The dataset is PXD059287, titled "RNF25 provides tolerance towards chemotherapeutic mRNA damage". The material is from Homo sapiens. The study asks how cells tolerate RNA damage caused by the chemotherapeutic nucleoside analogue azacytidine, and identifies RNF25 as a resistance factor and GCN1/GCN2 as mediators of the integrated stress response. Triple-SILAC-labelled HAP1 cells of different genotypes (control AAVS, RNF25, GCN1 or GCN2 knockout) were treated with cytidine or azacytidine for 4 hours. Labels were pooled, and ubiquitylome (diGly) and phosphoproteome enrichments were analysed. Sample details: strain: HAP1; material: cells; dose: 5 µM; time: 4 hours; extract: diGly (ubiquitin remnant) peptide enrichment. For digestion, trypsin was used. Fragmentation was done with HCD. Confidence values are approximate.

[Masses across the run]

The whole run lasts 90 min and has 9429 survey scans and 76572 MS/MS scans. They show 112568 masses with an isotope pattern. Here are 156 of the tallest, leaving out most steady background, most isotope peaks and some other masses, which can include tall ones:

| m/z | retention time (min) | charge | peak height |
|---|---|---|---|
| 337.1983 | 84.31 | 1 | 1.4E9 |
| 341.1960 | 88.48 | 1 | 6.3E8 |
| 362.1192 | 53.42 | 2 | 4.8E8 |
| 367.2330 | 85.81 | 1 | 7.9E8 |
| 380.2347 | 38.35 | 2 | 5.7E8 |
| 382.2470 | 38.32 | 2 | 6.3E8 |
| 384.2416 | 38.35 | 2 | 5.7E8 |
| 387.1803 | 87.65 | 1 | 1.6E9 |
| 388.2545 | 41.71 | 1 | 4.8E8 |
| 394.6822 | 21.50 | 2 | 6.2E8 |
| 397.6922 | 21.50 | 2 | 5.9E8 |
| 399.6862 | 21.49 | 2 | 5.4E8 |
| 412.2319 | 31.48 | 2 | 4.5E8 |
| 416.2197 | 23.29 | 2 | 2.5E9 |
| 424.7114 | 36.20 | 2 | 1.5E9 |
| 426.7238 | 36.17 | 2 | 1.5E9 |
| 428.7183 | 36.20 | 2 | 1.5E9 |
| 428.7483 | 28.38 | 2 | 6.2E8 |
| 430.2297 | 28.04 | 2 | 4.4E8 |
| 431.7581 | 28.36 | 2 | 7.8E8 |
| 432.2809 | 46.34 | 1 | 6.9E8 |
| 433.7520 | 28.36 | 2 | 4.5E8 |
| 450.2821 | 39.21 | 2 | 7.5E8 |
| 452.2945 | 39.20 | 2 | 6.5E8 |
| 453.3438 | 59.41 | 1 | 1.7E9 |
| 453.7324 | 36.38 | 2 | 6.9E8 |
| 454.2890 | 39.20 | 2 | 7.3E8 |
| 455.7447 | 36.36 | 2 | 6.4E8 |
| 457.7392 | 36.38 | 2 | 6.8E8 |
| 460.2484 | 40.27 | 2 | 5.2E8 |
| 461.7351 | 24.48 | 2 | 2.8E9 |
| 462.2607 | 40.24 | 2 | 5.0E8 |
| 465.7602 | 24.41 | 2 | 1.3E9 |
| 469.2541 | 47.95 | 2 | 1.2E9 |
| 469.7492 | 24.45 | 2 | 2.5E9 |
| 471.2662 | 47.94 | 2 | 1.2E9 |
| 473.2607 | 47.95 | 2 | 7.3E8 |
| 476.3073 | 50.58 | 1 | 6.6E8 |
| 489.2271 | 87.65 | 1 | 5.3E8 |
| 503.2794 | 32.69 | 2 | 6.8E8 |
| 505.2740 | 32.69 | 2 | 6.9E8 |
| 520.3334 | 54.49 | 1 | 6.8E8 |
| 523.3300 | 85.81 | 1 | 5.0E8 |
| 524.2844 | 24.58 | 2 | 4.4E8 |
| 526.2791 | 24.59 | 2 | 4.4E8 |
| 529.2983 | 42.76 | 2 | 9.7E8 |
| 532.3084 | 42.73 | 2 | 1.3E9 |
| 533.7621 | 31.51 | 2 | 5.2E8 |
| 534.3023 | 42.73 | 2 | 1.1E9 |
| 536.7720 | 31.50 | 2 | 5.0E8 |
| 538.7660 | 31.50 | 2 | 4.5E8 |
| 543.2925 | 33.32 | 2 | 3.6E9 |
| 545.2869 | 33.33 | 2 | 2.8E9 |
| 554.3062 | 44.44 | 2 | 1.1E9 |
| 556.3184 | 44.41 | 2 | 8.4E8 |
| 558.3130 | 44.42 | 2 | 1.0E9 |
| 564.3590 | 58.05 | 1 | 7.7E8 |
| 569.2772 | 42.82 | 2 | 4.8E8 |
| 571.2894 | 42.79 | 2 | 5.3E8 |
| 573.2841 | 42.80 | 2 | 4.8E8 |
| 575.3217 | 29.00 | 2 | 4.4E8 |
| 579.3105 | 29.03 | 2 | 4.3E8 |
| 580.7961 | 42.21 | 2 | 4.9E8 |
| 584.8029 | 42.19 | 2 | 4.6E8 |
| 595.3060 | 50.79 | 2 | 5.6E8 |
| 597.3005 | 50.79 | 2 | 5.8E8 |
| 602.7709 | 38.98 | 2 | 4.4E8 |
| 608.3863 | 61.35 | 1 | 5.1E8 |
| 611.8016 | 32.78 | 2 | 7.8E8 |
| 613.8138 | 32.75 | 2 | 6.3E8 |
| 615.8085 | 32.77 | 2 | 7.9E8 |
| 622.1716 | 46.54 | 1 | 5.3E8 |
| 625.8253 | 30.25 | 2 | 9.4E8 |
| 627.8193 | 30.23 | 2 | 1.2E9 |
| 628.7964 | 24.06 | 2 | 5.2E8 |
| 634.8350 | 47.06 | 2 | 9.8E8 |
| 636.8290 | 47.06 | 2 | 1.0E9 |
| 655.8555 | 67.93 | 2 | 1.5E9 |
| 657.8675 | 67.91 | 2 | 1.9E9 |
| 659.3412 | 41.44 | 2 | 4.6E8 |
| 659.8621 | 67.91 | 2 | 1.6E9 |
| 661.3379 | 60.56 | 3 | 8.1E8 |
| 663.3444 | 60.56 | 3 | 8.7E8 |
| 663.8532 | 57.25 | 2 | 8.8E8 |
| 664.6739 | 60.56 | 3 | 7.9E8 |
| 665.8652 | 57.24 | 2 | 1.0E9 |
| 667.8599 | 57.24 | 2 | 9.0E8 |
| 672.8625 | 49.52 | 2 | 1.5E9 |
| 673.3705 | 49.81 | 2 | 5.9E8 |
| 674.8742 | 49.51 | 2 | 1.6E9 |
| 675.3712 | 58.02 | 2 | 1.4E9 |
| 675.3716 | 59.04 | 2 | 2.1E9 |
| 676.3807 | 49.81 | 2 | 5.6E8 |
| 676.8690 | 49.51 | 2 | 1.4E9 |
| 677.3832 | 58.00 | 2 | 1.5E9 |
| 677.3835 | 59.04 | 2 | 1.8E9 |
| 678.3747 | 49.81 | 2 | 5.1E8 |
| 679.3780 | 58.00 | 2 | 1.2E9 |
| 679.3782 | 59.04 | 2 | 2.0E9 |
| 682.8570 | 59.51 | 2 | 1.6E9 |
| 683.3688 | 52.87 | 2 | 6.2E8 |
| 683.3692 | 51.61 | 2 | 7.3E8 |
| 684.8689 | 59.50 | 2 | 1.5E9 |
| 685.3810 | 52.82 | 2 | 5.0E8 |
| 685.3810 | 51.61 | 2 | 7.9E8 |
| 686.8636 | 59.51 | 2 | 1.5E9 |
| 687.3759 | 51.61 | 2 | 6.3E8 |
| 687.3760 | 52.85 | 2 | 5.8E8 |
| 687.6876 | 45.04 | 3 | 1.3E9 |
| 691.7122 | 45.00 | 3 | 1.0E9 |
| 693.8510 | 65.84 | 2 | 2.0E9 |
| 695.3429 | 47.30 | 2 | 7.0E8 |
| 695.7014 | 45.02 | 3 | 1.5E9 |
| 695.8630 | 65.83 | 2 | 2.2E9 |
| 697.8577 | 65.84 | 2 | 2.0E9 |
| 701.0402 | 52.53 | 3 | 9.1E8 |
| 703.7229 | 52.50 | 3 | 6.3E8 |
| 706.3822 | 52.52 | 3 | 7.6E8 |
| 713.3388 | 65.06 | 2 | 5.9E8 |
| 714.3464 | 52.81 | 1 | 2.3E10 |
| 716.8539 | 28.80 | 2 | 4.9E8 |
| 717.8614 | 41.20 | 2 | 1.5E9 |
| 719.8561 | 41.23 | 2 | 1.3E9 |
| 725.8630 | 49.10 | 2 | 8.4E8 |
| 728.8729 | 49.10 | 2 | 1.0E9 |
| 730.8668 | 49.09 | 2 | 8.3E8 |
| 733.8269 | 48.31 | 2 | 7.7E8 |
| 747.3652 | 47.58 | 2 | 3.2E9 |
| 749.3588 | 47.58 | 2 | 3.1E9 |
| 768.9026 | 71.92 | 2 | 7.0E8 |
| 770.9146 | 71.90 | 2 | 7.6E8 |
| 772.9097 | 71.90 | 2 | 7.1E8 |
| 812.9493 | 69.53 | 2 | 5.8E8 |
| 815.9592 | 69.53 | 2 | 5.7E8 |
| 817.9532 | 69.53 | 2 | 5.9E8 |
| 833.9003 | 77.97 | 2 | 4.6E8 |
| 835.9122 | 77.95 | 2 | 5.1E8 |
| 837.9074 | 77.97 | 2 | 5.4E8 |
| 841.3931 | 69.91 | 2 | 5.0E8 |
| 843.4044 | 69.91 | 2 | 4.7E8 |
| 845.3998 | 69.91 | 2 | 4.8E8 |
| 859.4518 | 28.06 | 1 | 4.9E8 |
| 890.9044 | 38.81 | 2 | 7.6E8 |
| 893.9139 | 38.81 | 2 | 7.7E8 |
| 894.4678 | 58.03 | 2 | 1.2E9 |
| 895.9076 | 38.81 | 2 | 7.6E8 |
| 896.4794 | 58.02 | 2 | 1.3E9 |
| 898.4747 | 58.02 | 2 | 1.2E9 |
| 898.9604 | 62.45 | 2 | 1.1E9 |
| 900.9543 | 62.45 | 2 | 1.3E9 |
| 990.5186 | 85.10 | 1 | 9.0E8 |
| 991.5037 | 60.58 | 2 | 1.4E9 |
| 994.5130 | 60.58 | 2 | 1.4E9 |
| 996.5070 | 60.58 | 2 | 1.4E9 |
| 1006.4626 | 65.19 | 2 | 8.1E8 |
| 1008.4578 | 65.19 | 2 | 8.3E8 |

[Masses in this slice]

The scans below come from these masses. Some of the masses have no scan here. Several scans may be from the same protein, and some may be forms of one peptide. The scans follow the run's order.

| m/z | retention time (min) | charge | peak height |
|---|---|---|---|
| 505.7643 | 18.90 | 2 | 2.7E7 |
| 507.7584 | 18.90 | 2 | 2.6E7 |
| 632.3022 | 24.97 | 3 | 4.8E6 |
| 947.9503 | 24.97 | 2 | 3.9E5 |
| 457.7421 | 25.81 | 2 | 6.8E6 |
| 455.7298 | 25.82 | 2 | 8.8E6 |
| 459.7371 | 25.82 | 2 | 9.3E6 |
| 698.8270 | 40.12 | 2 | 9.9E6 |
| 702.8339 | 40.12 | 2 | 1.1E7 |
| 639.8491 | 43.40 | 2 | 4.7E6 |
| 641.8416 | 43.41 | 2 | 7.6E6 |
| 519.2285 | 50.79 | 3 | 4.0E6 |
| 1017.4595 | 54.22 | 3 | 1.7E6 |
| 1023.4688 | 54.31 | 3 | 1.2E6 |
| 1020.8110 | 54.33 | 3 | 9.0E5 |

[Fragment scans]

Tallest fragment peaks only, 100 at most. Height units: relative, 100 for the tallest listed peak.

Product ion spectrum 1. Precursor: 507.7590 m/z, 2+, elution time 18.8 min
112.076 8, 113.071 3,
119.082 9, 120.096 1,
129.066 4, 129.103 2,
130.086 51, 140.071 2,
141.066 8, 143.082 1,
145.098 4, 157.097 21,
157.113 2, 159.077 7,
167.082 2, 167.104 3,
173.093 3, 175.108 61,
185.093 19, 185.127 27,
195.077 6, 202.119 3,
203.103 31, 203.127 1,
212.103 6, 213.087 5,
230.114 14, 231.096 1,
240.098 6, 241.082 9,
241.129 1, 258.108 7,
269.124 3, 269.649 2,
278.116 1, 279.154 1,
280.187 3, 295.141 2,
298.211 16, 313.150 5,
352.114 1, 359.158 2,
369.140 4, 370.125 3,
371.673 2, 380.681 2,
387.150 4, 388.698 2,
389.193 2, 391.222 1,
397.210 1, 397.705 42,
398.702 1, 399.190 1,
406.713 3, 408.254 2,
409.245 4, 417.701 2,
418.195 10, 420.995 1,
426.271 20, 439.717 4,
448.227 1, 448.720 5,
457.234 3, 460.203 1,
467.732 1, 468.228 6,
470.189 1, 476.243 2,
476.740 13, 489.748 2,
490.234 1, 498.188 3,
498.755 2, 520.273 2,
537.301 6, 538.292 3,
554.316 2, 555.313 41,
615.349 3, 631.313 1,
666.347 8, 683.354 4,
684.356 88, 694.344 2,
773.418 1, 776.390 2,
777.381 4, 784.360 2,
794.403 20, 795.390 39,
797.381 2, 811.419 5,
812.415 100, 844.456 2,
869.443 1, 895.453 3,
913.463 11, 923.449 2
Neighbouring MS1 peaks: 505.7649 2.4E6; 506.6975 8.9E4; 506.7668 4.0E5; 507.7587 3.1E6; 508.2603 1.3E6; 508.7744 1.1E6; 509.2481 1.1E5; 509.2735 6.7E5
Fragment annotation:
- 812.415: y6+
- 684.356: y5+
- 175.108: a2+
- 397.705: y6-H2O++
- 555.313: y4+
- 795.390: y6-NH3+
- 203.103: b2+
- 185.127: y1+
- 794.403: y6-H2O+
- 426.271: y3+
- 185.093: b2-H2O+
- 298.211: y2+
- 230.114: int. TQ
- 913.463: y7+
- 666.347: y5-H2O+
- 258.108: int. QE
- 240.098: int. QE-H2O
- 212.103: int. TQ-H2O
- 537.301: y4-H2O+
- 448.720: y7-NH3++
- 313.150: b3-H2O+
- 369.140: int. QEE-H2O
- 387.150: int. QEE
- 409.245: y3-NH3+
- 202.119: int. TQ-CO
- 538.292: y4-NH3+
- 895.453: y7-H2O+
- 406.713: y6++
- 457.234: y7++
- 498.755: precursor-H2O++
- 359.158: int. TQE
- 269.649: y4-NH3++
- 460.203: b4+
- 448.227: y7-H2O++
Leading candidate: TTQEEQLR[+10.0083]
Probability correct: 99%
From: Nucleoprotein TPR (TPR, P12270)

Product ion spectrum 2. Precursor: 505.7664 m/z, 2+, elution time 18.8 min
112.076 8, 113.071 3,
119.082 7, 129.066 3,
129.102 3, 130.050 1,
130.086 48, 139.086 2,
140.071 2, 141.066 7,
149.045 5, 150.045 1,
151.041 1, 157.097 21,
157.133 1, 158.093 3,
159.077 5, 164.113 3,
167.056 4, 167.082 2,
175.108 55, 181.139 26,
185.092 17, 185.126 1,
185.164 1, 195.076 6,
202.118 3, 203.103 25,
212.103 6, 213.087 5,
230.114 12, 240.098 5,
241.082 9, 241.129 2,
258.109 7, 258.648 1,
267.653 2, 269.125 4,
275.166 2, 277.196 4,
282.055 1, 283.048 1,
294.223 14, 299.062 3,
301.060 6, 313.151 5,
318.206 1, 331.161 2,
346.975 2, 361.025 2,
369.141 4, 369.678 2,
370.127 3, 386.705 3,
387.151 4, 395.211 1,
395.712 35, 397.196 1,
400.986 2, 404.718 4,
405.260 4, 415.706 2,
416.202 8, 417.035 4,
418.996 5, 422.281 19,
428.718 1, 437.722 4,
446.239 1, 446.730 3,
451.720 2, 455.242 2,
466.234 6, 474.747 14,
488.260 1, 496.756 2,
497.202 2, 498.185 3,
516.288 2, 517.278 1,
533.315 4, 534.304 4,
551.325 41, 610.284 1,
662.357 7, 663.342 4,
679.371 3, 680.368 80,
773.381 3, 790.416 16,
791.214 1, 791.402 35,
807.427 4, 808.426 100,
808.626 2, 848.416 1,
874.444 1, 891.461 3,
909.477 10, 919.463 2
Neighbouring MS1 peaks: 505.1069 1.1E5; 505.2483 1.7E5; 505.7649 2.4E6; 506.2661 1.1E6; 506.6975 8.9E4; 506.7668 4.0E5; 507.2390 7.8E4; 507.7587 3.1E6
Against scan 1, this peptide measures about 3.99 Da lighter. Recurring here: that scan's b2+. Moved by the same mass: that scan's y1+ to 181.139, y2+ to 294.223, y3+ to 422.281, y4+ to 551.325, y5+ to 680.368.
Fragment annotation:
- 808.426: y6+
- 680.368: y5+
- 175.108: a2+
- 551.325: y4+
- 791.402: y6-NH3+
- 395.712: y6-H2O++
- 181.139: y1+
- 203.103: b2+
- 422.281: y3+
- 185.092: b2-H2O+
- 790.416: y6-H2O+
- 294.223: y2+
- 230.114: int. TQ
- 909.477: y7+
- 662.357: y5-H2O+
- 258.109: int. QE
- 212.103: int. TQ-H2O
- 313.151: b3-H2O+
- 240.098: int. QE-H2O
- 405.260: y3-NH3+
- 533.315: y4-H2O+
- 404.718: y6++
- 387.151: int. QEE
- 369.141: int. QEE-H2O
- 534.304: y4-NH3+
- 663.342: y5-NH3+
- 277.196: y2-NH3+
- 202.118: int. TQ-CO
- 446.730: y7-NH3++
- 164.113: y1-NH3+
- 891.461: y7-H2O+
- 455.242: y7++
- 331.161: b3+
- 496.756: precursor-H2O++
- 267.653: y4-NH3++
- 446.239: y7-H2O++
Leading candidate: TTQEEQLR[+6.0201]
Probability correct: 99%
From: Nucleoprotein TPR (TPR, P12270)

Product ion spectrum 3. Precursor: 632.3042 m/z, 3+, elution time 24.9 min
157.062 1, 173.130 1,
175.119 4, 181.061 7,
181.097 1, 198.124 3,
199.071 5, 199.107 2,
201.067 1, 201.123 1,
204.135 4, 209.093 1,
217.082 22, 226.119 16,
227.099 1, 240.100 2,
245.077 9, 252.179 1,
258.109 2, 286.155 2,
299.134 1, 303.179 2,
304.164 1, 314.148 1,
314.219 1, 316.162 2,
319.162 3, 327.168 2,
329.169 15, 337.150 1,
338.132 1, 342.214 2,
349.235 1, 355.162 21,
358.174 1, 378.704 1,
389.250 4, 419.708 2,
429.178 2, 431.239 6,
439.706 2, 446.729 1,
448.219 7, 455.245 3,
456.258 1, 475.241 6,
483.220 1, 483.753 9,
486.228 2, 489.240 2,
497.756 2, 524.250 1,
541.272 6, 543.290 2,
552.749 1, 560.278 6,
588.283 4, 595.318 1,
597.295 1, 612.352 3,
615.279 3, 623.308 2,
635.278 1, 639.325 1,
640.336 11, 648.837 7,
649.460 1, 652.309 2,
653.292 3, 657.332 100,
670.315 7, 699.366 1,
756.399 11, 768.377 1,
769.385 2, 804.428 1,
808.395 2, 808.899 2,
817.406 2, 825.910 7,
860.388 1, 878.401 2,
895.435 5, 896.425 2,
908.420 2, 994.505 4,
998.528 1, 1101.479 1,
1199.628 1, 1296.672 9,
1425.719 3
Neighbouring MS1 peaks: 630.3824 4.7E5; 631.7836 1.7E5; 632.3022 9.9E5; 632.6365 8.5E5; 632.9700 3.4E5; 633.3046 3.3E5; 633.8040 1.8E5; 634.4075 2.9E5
Fragment annotation:
- 657.332: y5+
- 217.082: a2+
- 355.162: int. EPQ
- 226.119: int. PQ
- 329.169: y5++
- 756.399: y6+
- 245.077: b2+
- 1296.672: y10+
- 648.837: y10++
- 825.910: y13++
- 541.272: int. PSNK[+114.0429]
- 431.239: y3+
- 560.278: y4+
- 175.119: y1+
- 653.292: int. PQEPSN
- 1425.719: y11+
- 198.124: int. PQ-CO
- 342.214: int. K[+114.0429]V
- 258.109: int. QE
- 286.155: y2-NH3+
- 543.290: int. SNK[+114.0429]V
- 817.406: y13-NH3++
- 240.100: int. QE-H2O
- 303.179: y2+
- 456.258: int. NK[+114.0429]V
- 337.150: int. EPQ-H2O
- 768.377: y12-H2O++
- 299.134: int. PSN
- 314.219: int. K[+114.0429]V-CO
- 483.220: int. PEQQ
- 998.528: y7+
- 639.325: y5-H2O+
- 378.704: y6++
- 1199.628: y9+
Leading candidate: DEPQEPSNK[+114.0429]VPEQQR
Probability correct: 99%
From: Nucleoprotein TPR (TPR, P12270)

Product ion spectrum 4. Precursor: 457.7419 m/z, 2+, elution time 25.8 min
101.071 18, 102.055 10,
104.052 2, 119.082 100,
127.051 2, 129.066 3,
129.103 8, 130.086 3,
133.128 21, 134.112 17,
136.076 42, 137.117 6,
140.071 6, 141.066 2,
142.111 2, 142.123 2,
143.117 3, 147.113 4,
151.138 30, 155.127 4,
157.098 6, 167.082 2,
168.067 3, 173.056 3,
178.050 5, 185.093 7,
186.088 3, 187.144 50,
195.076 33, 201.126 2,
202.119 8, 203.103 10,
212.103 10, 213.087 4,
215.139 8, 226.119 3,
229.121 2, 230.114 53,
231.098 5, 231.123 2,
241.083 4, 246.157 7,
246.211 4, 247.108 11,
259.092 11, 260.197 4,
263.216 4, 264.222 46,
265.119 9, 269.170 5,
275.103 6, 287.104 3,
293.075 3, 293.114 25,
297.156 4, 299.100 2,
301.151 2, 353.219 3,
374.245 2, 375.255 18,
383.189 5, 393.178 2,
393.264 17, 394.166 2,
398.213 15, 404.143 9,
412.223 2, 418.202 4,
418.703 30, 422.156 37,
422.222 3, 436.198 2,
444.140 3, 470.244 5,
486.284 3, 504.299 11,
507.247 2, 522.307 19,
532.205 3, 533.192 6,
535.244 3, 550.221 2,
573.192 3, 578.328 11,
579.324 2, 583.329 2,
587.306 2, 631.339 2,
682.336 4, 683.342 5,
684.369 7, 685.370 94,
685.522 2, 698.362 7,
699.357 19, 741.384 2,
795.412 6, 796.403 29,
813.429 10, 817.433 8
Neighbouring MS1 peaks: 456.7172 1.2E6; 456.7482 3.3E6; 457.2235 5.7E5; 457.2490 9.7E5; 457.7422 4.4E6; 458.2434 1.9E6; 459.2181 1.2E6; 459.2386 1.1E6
Fragment annotation:
- 685.370: y5+
- 230.114: b2+
- 264.222: y2+
- 136.076: imm. Y
- 422.156: int. YEE
- 151.138: y1+
- 796.403: y6-NH3+
- 133.128: y1-H2O+
- 522.307: y4+
- 101.071: imm. Q
- 375.255: y3-H2O+
- 393.264: y3+
- 134.112: y1-NH3+
- 398.213: y6-H2O++
- 504.299: y4-H2O+
- 102.055: imm. E
- 212.103: b2-H2O+
- 813.429: y6+
- 404.143: int. YEE-H2O
- 202.119: a2+
- 795.412: y6-H2O+
- 213.087: b2-NH3+
- 246.211: y2-H2O+
- 535.244: int. YEEL
- 393.178: b3+
Leading candidate: TQYEELK[+4.0251]
Probability correct: 99%
From: Nucleoprotein TPR (TPR, P12270)

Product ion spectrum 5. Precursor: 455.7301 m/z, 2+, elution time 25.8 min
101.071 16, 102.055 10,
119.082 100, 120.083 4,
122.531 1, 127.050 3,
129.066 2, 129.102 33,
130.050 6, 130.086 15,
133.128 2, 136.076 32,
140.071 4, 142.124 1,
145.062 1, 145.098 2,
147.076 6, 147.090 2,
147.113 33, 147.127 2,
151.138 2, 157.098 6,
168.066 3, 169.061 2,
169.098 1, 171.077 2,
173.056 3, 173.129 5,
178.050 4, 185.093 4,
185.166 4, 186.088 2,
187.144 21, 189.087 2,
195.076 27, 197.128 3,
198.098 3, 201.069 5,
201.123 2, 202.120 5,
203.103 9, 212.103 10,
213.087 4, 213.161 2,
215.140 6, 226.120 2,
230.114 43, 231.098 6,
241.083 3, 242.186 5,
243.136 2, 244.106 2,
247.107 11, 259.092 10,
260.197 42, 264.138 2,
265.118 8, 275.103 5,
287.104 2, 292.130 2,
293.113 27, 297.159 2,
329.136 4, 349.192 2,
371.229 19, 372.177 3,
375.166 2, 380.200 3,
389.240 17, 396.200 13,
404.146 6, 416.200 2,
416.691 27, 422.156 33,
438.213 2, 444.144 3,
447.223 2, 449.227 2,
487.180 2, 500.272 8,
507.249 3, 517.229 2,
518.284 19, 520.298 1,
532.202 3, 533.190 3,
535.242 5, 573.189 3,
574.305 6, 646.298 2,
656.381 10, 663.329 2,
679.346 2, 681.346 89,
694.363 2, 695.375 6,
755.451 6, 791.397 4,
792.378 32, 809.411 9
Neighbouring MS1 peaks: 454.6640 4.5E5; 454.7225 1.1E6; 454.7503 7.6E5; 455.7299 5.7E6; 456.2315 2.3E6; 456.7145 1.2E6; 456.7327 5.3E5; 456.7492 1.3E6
Relative to scan 4, the neutral mass is about 4.02 Da lighter. Shared peaks include that scan's b2+. Moved by the same mass: scan 4's y1+ to 147.113, y2+ to 260.197, y3+ to 389.240, y4+ to 518.284, y5+ to 681.346.
Fragment annotation:
- 681.346: y5+
- 230.114: b2+
- 260.197: y2+
- 422.156: int. YEE
- 147.113: y1+
- 129.102: y1-H2O+
- 792.378: y6-NH3+
- 136.076: imm. Y
- 293.113: int. YE
- 518.284: y4+
- 371.229: y3-H2O+
- 389.240: y3+
- 101.071: imm. Q
- 130.086: y1-NH3+
- 396.200: y6-H2O++
- 212.103: b2-H2O+
- 259.092: int. EE
- 102.055: imm. E
- 809.411: y6+
- 265.118: int. YE-CO
- 500.272: y4-H2O+
- 404.146: int. YEE-H2O
- 231.098: int. EE-CO
- 215.140: int. EL-CO
- 275.103: int. YE-H2O
- 202.120: a2+
- 535.242: int. YEEL
- 242.186: y2-H2O+
- 791.397: y6-H2O+
- 213.087: b2-NH3+
- 372.177: int. EEL
- 241.083: int. EE-H2O
- 243.136: int. EL
- 375.166: b3-H2O+
- 663.329: y5-H2O+
- 292.130: int. QY
Leading candidate: TQYEELK
Probability correct: 99%
From: Nucleoprotein TPR (TPR, P12270)

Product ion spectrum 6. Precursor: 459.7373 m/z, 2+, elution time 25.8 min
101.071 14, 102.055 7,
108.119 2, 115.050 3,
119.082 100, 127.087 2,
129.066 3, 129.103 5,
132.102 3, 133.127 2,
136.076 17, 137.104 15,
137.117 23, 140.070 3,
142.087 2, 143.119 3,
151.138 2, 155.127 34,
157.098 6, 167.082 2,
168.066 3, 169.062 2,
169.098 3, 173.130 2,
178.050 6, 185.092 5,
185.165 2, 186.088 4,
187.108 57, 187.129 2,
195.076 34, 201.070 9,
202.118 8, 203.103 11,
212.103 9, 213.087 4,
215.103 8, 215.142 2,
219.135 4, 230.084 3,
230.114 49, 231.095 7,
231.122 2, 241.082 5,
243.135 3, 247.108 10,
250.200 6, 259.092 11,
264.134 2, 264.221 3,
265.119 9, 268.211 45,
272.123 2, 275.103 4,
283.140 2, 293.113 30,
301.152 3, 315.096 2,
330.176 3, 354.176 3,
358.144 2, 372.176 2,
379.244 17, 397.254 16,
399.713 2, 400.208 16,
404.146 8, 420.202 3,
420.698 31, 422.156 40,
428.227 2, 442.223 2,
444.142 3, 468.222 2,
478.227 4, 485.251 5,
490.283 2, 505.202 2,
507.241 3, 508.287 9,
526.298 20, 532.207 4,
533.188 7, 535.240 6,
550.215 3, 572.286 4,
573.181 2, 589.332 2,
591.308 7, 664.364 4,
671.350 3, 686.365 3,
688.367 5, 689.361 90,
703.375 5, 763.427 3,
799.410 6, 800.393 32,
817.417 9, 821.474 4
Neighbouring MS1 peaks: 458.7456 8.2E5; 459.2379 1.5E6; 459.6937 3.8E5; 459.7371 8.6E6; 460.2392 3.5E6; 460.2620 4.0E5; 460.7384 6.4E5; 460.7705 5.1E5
Against scan 5, this peptide measures about 8.01 Da heavier. Recurring here: that scan's b2+. Moved by the same mass: scan 5's y1+ to 155.127, y2+ to 268.211, y3+ to 397.254, y4+ to 526.298, y5+ to 689.361.
Fragment annotation:
- 689.361: y5+
- 230.114: b2+
- 268.211: y2+
- 422.156: int. YEE
- 155.127: y1+
- 800.393: y6-NH3+
- 137.117: y1-H2O+
- 526.298: y4+
- 136.076: imm. Y
- 379.244: y3-H2O+
- 397.254: y3+
- 400.208: y6-H2O++
- 101.071: imm. Q
- 212.103: b2-H2O+
- 817.417: y6+
- 508.287: y4-H2O+
- 404.146: int. YEE-H2O
- 202.118: a2+
- 102.055: imm. E
- 250.200: y2-H2O+
- 799.410: y6-H2O+
- 535.240: int. YEEL
- 213.087: b2-NH3+
- 550.215: int. QYEE
- 671.350: y5-H2O+
- 372.176: int. EEL
Leading candidate: TQYEELK[+8.0142]
Probability correct: 99%
From: Nucleoprotein TPR (TPR, P12270)

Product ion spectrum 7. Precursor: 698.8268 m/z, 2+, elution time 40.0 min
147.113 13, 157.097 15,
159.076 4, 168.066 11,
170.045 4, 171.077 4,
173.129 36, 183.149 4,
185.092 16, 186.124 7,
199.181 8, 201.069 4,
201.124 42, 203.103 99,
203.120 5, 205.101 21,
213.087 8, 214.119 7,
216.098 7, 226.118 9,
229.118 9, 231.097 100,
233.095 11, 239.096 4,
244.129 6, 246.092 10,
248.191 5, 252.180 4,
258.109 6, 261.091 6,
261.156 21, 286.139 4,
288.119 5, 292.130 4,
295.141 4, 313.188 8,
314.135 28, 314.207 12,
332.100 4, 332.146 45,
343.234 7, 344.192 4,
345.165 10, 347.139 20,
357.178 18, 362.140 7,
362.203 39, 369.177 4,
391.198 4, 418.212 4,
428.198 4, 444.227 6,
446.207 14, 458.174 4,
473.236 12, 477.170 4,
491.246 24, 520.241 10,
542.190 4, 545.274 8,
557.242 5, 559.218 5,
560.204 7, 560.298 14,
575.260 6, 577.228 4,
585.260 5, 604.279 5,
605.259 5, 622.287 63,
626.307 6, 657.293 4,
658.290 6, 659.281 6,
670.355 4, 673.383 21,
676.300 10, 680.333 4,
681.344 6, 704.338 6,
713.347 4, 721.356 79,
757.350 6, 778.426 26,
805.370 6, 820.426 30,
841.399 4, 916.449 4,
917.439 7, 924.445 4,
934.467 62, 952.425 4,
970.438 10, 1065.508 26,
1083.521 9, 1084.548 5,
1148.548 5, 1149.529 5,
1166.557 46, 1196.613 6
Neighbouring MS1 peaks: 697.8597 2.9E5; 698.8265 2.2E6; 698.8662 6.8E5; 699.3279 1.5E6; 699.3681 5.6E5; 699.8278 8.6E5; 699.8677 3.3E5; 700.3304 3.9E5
Fragment annotation:
- 231.097: b2+
- 203.103: a2+
- 721.356: y6+
- 622.287: y5+
- 934.467: y8+
- 1166.557: y10+
- 332.146: b3+
- 362.203: y3+
- 820.426: y7+
- 314.135: b3-H2O+
- 1065.508: y9+
- 491.246: y4+
- 261.156: y2+
- 205.101: int. TM-CO
- 347.139: int. TMN
- 446.207: int. TMNV
- 147.113: y1+
- 473.236: y4-H2O+
- 233.095: int. TM
- 676.300: b6+
- 246.092: int. MN
- 313.188: int. NVV
- 213.087: b2-H2O+
- 560.204: b5-NH3+
- 917.439: y8-NH3+
- 214.119: int. NV
- 186.124: int. NV-CO
- 216.098: int. TN
- 362.140: int. ETM
- 261.091: int. ME
- 444.227: int. MNVV
- 757.350: b7-H2O+
- 658.290: b6-H2O+
- 244.129: y2-NH3+
- 605.259: y5-NH3+
- 559.218: b5-H2O+
- 1149.529: y10-NH3+
- 604.279: y5-H2O+
- 1148.548: y10-H2O+
- 577.228: b5+
- 344.192: y3-H2O+
- 916.449: y8-H2O+
Leading candidate: TETMNVVMETNK
Probability correct: 99%
From: Nucleoprotein TPR (TPR, P12270)

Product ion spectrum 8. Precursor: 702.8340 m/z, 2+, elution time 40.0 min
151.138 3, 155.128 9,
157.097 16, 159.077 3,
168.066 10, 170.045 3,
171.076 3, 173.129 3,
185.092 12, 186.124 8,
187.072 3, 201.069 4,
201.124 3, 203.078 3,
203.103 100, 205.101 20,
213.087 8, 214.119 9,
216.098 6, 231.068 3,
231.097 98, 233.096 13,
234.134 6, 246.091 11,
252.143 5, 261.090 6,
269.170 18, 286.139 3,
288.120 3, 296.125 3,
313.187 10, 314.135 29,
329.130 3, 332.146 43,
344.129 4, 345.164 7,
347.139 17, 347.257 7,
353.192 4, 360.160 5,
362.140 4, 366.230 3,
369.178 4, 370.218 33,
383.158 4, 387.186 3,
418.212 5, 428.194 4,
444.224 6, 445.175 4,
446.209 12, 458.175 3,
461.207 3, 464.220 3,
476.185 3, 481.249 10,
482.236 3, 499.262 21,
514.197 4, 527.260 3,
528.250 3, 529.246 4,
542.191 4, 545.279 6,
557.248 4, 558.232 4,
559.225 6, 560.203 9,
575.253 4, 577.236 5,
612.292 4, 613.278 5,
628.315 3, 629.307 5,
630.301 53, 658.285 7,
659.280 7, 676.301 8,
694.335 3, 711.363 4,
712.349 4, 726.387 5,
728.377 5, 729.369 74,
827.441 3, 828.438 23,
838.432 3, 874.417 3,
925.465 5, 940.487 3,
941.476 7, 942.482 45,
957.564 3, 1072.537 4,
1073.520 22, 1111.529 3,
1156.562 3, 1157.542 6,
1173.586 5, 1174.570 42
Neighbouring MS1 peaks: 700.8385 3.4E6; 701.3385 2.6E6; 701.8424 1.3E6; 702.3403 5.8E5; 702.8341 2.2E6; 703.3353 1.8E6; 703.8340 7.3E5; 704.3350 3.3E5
Relative to scan 7, this peptide measures about 8.01 Da heavier. Recurring here: that scan's b2+, b3+ and b6+. Moved by the same mass: scan 7's y1+ to 155.128, y2+ to 269.170, y3+ to 370.218, y4+ to 499.262, y5+ to 630.301.
Fragment annotation:
- 203.103: a2+
- 231.097: b2+
- 729.369: y6+
- 630.301: y5+
- 942.482: y8+
- 332.146: b3+
- 1174.570: y10+
- 370.218: y3+
- 314.135: b3-H2O+
- 828.438: y7+
- 1073.520: y9+
- 499.262: y4+
- 205.101: int. TM-CO
- 269.170: y2+
- 347.139: int. TMN
- 233.096: int. TM
- 446.209: int. TMNV
- 246.091: int. MN
- 481.249: y4-H2O+
- 313.187: int. NVV
- 560.203: b5-NH3+
- 214.119: int. NV
- 155.128: y1+
- 213.087: b2-H2O+
- 186.124: int. NV-CO
- 676.301: b6+
- 658.285: b6-H2O+
- 216.098: int. TN
- 261.090: int. ME
- 1157.542: y10-NH3+
- 252.143: y2-NH3+
- 613.278: y5-NH3+
- 360.160: int. VME
- 445.175: b4-H2O+
- 612.292: y5-H2O+
- 344.129: int. ETM-H2O
- 712.349: y6-NH3+
- 362.140: int. ETM
- 711.363: y6-H2O+
- 353.192: y3-NH3+
- 482.236: y4-NH3+
- 329.130: int. TMN-H2O
- 476.185: int. ETMN
- 461.207: int. VMET
- 1156.562: y10-H2O+
Leading candidate: TETMNVVMETNK[+8.0142]
Probability correct: 99%
From: Nucleoprotein TPR (TPR, P12270)

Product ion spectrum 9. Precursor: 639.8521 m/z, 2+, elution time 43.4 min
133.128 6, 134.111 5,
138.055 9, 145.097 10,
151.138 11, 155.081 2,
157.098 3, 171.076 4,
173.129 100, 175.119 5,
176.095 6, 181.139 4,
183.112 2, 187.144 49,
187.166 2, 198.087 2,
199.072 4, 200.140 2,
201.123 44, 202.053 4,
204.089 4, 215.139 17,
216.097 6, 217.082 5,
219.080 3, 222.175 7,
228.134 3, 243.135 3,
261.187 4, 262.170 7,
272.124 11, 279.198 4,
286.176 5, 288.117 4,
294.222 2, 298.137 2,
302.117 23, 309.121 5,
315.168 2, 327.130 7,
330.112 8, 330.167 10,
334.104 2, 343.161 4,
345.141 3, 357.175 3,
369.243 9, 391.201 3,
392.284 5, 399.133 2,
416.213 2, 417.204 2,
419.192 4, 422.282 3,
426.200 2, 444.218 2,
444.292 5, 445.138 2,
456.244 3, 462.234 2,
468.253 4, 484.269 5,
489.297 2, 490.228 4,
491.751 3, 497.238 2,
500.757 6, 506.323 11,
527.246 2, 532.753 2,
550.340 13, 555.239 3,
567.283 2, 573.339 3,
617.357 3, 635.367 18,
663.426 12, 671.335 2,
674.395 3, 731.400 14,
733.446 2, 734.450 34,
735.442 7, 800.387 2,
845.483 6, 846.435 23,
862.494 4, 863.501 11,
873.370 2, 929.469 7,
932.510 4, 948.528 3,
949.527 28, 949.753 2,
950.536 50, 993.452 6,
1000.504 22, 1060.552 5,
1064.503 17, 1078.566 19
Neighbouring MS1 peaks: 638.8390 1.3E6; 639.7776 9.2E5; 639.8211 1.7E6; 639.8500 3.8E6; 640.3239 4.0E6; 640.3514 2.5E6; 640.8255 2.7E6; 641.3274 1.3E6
Fragment annotation:
- 173.129: a2+
- 201.123: b2+
- 949.527: y8+
- 1000.504: b9+
- 1078.566: y9+
- 635.367: y5+
- 151.138: y1+
- 506.323: y4+
- 330.167: b3+
- 262.170: y2-NH3+
- 327.130: int. ESQ-H2O
- 133.128: y1-H2O+
- 392.284: y3+
- 134.111: y1-NH3+
- 1060.552: y9-H2O+
- 279.198: y2+
- 862.494: y7+
- 343.161: int. VEN
- 261.187: y2-H2O+
- 932.510: y8-NH3+
- 456.244: int. VENL
- 345.141: int. ESQ
- 357.175: int. QVE
- 617.357: y5-H2O+
- 489.297: y4-NH3+
- 417.204: b4+
- 527.246: b5-H2O+
- 315.168: int. SQV
- 183.112: b2-H2O+
Leading candidate: SLESQVENLQK[+4.0251]
Probability correct: 90%
From: Nucleoprotein TPR (TPR, P12270)

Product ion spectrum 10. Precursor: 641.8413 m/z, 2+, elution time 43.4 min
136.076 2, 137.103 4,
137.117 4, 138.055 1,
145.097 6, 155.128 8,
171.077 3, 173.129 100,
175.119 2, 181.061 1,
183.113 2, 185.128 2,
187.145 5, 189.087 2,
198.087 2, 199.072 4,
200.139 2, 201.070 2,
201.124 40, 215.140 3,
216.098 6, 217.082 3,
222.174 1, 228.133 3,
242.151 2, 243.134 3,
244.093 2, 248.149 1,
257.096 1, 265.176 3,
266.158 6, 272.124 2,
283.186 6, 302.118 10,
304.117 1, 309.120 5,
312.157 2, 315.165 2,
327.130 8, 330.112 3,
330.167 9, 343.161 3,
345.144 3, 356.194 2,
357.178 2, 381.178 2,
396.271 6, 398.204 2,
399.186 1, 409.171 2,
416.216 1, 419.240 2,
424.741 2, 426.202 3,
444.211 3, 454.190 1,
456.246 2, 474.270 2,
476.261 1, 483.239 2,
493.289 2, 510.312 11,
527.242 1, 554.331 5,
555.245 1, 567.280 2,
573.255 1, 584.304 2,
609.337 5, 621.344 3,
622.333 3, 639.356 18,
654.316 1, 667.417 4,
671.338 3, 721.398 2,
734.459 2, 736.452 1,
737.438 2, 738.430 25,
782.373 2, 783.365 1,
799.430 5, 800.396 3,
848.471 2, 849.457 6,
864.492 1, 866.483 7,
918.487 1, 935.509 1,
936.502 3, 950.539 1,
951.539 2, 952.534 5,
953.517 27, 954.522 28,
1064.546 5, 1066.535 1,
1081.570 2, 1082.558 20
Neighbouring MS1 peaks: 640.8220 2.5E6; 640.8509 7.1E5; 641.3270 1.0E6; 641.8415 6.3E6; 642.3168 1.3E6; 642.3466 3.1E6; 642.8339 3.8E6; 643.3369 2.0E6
Compared with scan 9, this peptide measures about 3.98 Da heavier. The peaks in common include that scan's b2+ and b3+. Shifted by that mass: scan 9's y3+ to 396.271, y4+ to 510.312, y5+ to 639.356, y7+ to 866.483, y8+ to 953.517.
Fragment annotation:
- 173.129: a2+
- 201.124: b2+
- 954.522: y8+ iso1
- 953.517: y8+
- 738.430: y6+
- 1082.558: y9+
- 639.356: y5+
- 510.312: y4+
- 330.167: b3+
- 155.128: y1+
- 327.130: int. ESQ-H2O
- 866.483: y7+
- 266.158: y2-NH3+
- 283.186: y2+
- 849.457: y7-NH3+
- 396.271: y3+
- 216.098: int. SQ
- 1064.546: y9-H2O+
- 199.072: int. ES-H2O
- 137.117: y1-H2O+
- 265.176: y2-H2O+
- 621.344: y5-H2O+
- 343.161: int. VEN
- 215.140: int. LE-CO
- 345.144: int. ESQ
- 217.082: int. ES
- 622.333: y5-NH3+
- 228.133: int. QV
- 243.134: int. LE
- 444.211: int. ESQV
- 493.289: y4-NH3+
- 456.246: int. VENL
- 312.157: b3-H2O+
- 357.178: int. QVE
- 189.087: int. ES-CO
- 315.165: int. SQV
- 200.139: int. QV-CO
- 424.741: y7-H2O++
- 183.113: b2-H2O+
- 242.151: int. LQ
- 848.471: y7-H2O+
- 356.194: int. NLQ
- 198.087: int. SQ-H2O
- 244.093: int. EN
- 721.398: y6-NH3+
- 399.186: b4-H2O+
- 935.509: y8-H2O+
- 527.242: b5-H2O+
Leading candidate: SLESQVENLQK[+8.0142]
Probability correct: 99%
From: Nucleoprotein TPR (TPR, P12270)

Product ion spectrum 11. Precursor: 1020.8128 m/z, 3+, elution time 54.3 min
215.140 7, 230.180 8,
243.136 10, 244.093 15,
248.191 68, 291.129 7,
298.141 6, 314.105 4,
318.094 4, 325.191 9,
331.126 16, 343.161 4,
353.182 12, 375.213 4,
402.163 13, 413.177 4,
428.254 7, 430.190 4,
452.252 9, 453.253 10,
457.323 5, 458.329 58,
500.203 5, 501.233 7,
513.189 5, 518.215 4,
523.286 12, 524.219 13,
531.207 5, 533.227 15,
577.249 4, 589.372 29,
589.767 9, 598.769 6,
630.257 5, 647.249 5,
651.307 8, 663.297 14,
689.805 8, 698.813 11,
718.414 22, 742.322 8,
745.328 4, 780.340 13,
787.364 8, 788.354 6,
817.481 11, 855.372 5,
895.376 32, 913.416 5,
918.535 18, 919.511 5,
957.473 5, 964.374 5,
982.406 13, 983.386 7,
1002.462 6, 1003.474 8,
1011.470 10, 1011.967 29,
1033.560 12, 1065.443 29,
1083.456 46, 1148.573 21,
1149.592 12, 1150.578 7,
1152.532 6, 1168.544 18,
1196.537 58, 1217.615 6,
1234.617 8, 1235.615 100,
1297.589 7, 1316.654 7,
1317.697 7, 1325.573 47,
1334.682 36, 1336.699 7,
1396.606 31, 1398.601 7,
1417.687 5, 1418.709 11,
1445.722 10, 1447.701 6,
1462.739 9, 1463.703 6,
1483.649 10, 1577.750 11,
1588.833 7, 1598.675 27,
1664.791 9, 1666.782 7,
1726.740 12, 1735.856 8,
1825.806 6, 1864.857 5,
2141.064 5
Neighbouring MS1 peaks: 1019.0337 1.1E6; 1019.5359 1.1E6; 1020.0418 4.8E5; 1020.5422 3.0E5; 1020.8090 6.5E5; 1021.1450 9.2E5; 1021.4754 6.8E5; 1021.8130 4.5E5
Fragment annotation:
- 1235.615: y11+
- 248.191: y2+
- 1196.537: b10+
- 458.329: y4+
- 1325.573: b11+
- 1083.456: b9+
- 1334.682: y12+
- 895.376: b7+
- 1396.606: b12+
- 1065.443: b9-H2O+
- 589.372: y5+
- 1598.675: b14+
- 718.414: y6+
- 1148.573: y10+
- 918.535: y8+
- 1168.544: a10+
- 331.126: int. SDQ
- 244.093: int. DQ
- 533.227: b9-H2O++
- 663.297: b11++
- 402.163: int. ASDQ
- 780.340: b6+
- 982.406: b8+
- 1726.740: b15+
- 1033.560: y9+
- 817.481: y7+
- 1577.750: y14+
- 698.813: b12++
- 1483.649: b13+
- 243.136: int. IE
- 1445.722: y13-NH3+
- 1664.791: y15+
- 589.767: b10-H2O++
- 1462.739: y13+
- 651.307: b5+
- 230.180: y2-H2O+
- 689.805: b12-H2O++
- 1735.856: y16+
- 742.322: b13++
- 1297.589: a11+
- 1398.601: b25-NH3++
- 215.140: int. TI
- 1316.654: y12-H2O+
- 1825.806: b16+
- 598.769: b10++
- 1217.615: y11-H2O+
- 1864.857: y17+
- 913.416: b16++
- 855.372: b15-NH3++
- 343.161: int. DQV
- 318.094: int. SDD
- 375.213: b3-H2O+
Leading candidate: TR[+6.0201]EEEEDSTIEASDQVSDDTVEMPLPK[+4.0251]
Probability correct: 99%
From: Nucleoprotein TPR (TPR, P12270)

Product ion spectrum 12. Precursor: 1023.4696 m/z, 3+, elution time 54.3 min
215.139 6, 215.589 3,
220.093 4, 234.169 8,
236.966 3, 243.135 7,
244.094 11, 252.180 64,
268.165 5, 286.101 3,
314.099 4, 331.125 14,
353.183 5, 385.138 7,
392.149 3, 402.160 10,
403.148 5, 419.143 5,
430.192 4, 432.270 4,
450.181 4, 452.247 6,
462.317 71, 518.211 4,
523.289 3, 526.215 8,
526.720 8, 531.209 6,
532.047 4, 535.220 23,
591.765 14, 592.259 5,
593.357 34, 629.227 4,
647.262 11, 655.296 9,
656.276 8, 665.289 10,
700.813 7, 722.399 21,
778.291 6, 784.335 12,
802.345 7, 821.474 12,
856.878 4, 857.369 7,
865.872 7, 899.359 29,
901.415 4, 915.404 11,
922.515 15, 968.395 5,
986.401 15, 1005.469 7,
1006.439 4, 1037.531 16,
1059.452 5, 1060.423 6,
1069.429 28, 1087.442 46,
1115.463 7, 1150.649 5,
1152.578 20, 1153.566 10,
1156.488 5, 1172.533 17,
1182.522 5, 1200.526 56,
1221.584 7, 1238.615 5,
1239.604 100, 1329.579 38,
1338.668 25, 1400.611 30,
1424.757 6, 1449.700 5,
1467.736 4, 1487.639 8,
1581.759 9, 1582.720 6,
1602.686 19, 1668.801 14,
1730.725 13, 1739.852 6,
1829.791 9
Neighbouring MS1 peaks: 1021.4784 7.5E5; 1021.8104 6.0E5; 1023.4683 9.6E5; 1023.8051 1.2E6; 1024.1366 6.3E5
Fragment annotation:
- 1239.604: y11+
- 462.317: y4+
- 252.180: y2+
- 1200.526: b10+
- 1087.442: b9+
- 1329.579: b11+
- 593.357: y5+
- 1400.611: b12+
- 899.359: b7+
- 1069.429: b9-H2O+
- 1338.668: y12+
- 535.220: b9-H2O++
- 722.399: y6+
- 1152.578: y10+
- 1602.686: b14+
- 1172.533: a10+
- 1037.531: y9+
- 922.515: y8+
- 986.401: b8+
- 331.125: int. SDQ
- 1668.801: y15+
- 591.765: b10-H2O++
- 1730.725: b15+
- 821.474: y7+
- 784.335: b6+
- 915.404: b16++
- 244.094: int. DQ
- 665.289: b11++
- 402.160: int. ASDQ
- 1829.791: b16+
- 655.296: b5+
- 1581.759: y14+
- 1487.639: b13+
- 656.276: b11-H2O++
- 234.169: y2-H2O+
- 865.872: b15++
- 1221.584: y11-H2O+
- 1115.463: b20-H2O++
- 700.813: b12++
- 243.135: int. IE
- 215.139: int. TI
- 1739.852: y16+
- 1182.522: b10-H2O+
- 592.259: b10-NH3++
- 419.143: int. SDDT
- 1059.452: a9+
- 403.148: int. EASD
- 1449.700: y13-NH3+
- 268.165: b2+
- 968.395: b8-H2O+
- 450.181: b7++
- 430.192: int. SDQV
Leading candidate: TR[+10.0083]EEEEDSTIEASDQVSDDTVEMPLPK[+8.0142]
Probability correct: 99%
From: Nucleoprotein TPR (TPR, P12270)

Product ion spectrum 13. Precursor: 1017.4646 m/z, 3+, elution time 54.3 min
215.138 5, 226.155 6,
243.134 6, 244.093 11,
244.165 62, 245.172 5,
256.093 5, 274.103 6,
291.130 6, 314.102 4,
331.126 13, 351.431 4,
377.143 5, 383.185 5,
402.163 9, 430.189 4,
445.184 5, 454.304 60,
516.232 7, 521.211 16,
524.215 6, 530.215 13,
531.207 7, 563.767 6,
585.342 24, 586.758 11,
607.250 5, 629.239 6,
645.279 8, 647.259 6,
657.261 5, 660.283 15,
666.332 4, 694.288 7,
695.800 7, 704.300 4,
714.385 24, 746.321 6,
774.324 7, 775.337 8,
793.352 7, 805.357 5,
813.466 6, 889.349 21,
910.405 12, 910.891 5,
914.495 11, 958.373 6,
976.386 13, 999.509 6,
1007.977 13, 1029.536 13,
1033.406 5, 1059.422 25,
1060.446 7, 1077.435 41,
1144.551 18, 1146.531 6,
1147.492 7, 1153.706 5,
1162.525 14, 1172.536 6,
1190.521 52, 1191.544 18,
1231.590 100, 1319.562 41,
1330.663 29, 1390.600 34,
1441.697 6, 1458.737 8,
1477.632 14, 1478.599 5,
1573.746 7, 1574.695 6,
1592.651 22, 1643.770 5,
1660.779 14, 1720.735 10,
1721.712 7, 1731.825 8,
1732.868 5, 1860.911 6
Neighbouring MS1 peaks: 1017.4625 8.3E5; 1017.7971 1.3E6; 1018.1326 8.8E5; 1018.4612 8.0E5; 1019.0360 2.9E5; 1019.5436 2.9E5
Fragment annotation:
- 1231.590: y11+
- 244.165: y2+
- 454.304: y4+
- 1190.521: b10+
- 1077.435: b9+
- 1319.562: b11+
- 1390.600: b12+
- 1330.663: y12+
- 1059.422: b9-H2O+
- 714.385: y6+
- 585.342: y5+
- 1592.651: b14+
- 889.349: b7+
- 1144.551: y10+
- 660.283: b11++
- 1162.525: a10+
- 1477.632: b13+
- 1660.779: y15+
- 1029.536: y9+
- 530.215: b9-H2O++
- 331.126: int. SDQ
- 976.386: b8+
- 910.405: b16++
- 244.093: int. DQ
- 914.495: y8+
- 586.758: b10-H2O++
- 1720.735: b15+
- 402.163: int. ASDQ
- 645.279: b5+
- 1731.825: y16+
- 1458.737: y13+
- 695.800: b12++
- 1573.746: y14+
- 516.232: b4+
- 774.324: b6+
- 1441.697: y13-NH3+
- 813.466: y7+
- 226.155: y2-H2O+
- 958.373: b8-H2O+
- 243.134: int. IE
- 563.767: y10-H2O++
- 274.103: int. ASD
- 1643.770: y15-NH3+
- 245.172: y2+ iso1
- 445.184: b7++
- 215.138: int. TI
- 256.093: int. ASD-H2O
Leading candidate: TREEEEDSTIEASDQVSDDTVEMPLPK
Probability correct: 99%
From: Nucleoprotein TPR (TPR, P12270)

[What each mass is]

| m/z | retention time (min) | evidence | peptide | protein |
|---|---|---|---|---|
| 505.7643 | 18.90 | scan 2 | TTQEEQLR[+6.0201] | TPR |
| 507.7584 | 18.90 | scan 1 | TTQEEQLR[+10.0083] | TPR |
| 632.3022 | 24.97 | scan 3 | DEPQEPSNK[+114.0429]VPEQQR | TPR |
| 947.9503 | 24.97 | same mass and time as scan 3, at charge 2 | DEPQEPSNK[+114.0429]VPEQQR | TPR |
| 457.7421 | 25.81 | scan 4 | TQYEELK[+4.0251] | TPR |
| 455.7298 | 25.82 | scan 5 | TQYEELK | TPR |
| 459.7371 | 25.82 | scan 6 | TQYEELK[+8.0142] | TPR |
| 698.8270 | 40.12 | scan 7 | TETMNVVMETNK | TPR |
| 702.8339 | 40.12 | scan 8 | TETMNVVMETNK[+8.0142] | TPR |
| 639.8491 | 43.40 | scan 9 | SLESQVENLQK[+4.0251] | TPR |
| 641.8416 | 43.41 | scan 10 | SLESQVENLQK[+8.0142] | TPR |
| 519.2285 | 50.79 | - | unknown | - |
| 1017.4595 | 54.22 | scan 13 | TREEEEDSTIEASDQVSDDTVEMPLPK | TPR |
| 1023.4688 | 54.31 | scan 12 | TR[+10.0083]EEEEDSTIEASDQVSDDTVEMPLPK[+8.0142] | TPR |
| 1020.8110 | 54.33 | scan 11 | TR[+6.0201]EEEEDSTIEASDQVSDDTVEMPLPK[+4.0251] | TPR |

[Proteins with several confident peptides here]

- Scans 1, 2, 3, 4, 5, 6, 7, 8, 9, 10, 11, 12 and 13: 6 peptides of Nucleoprotein TPR (TPR, P12270). These scans cover residues 1266-1277, 1443-1449, 1492-1502, 1536-1543, 1629-1643 and 1831-1857 of its 2363 residues.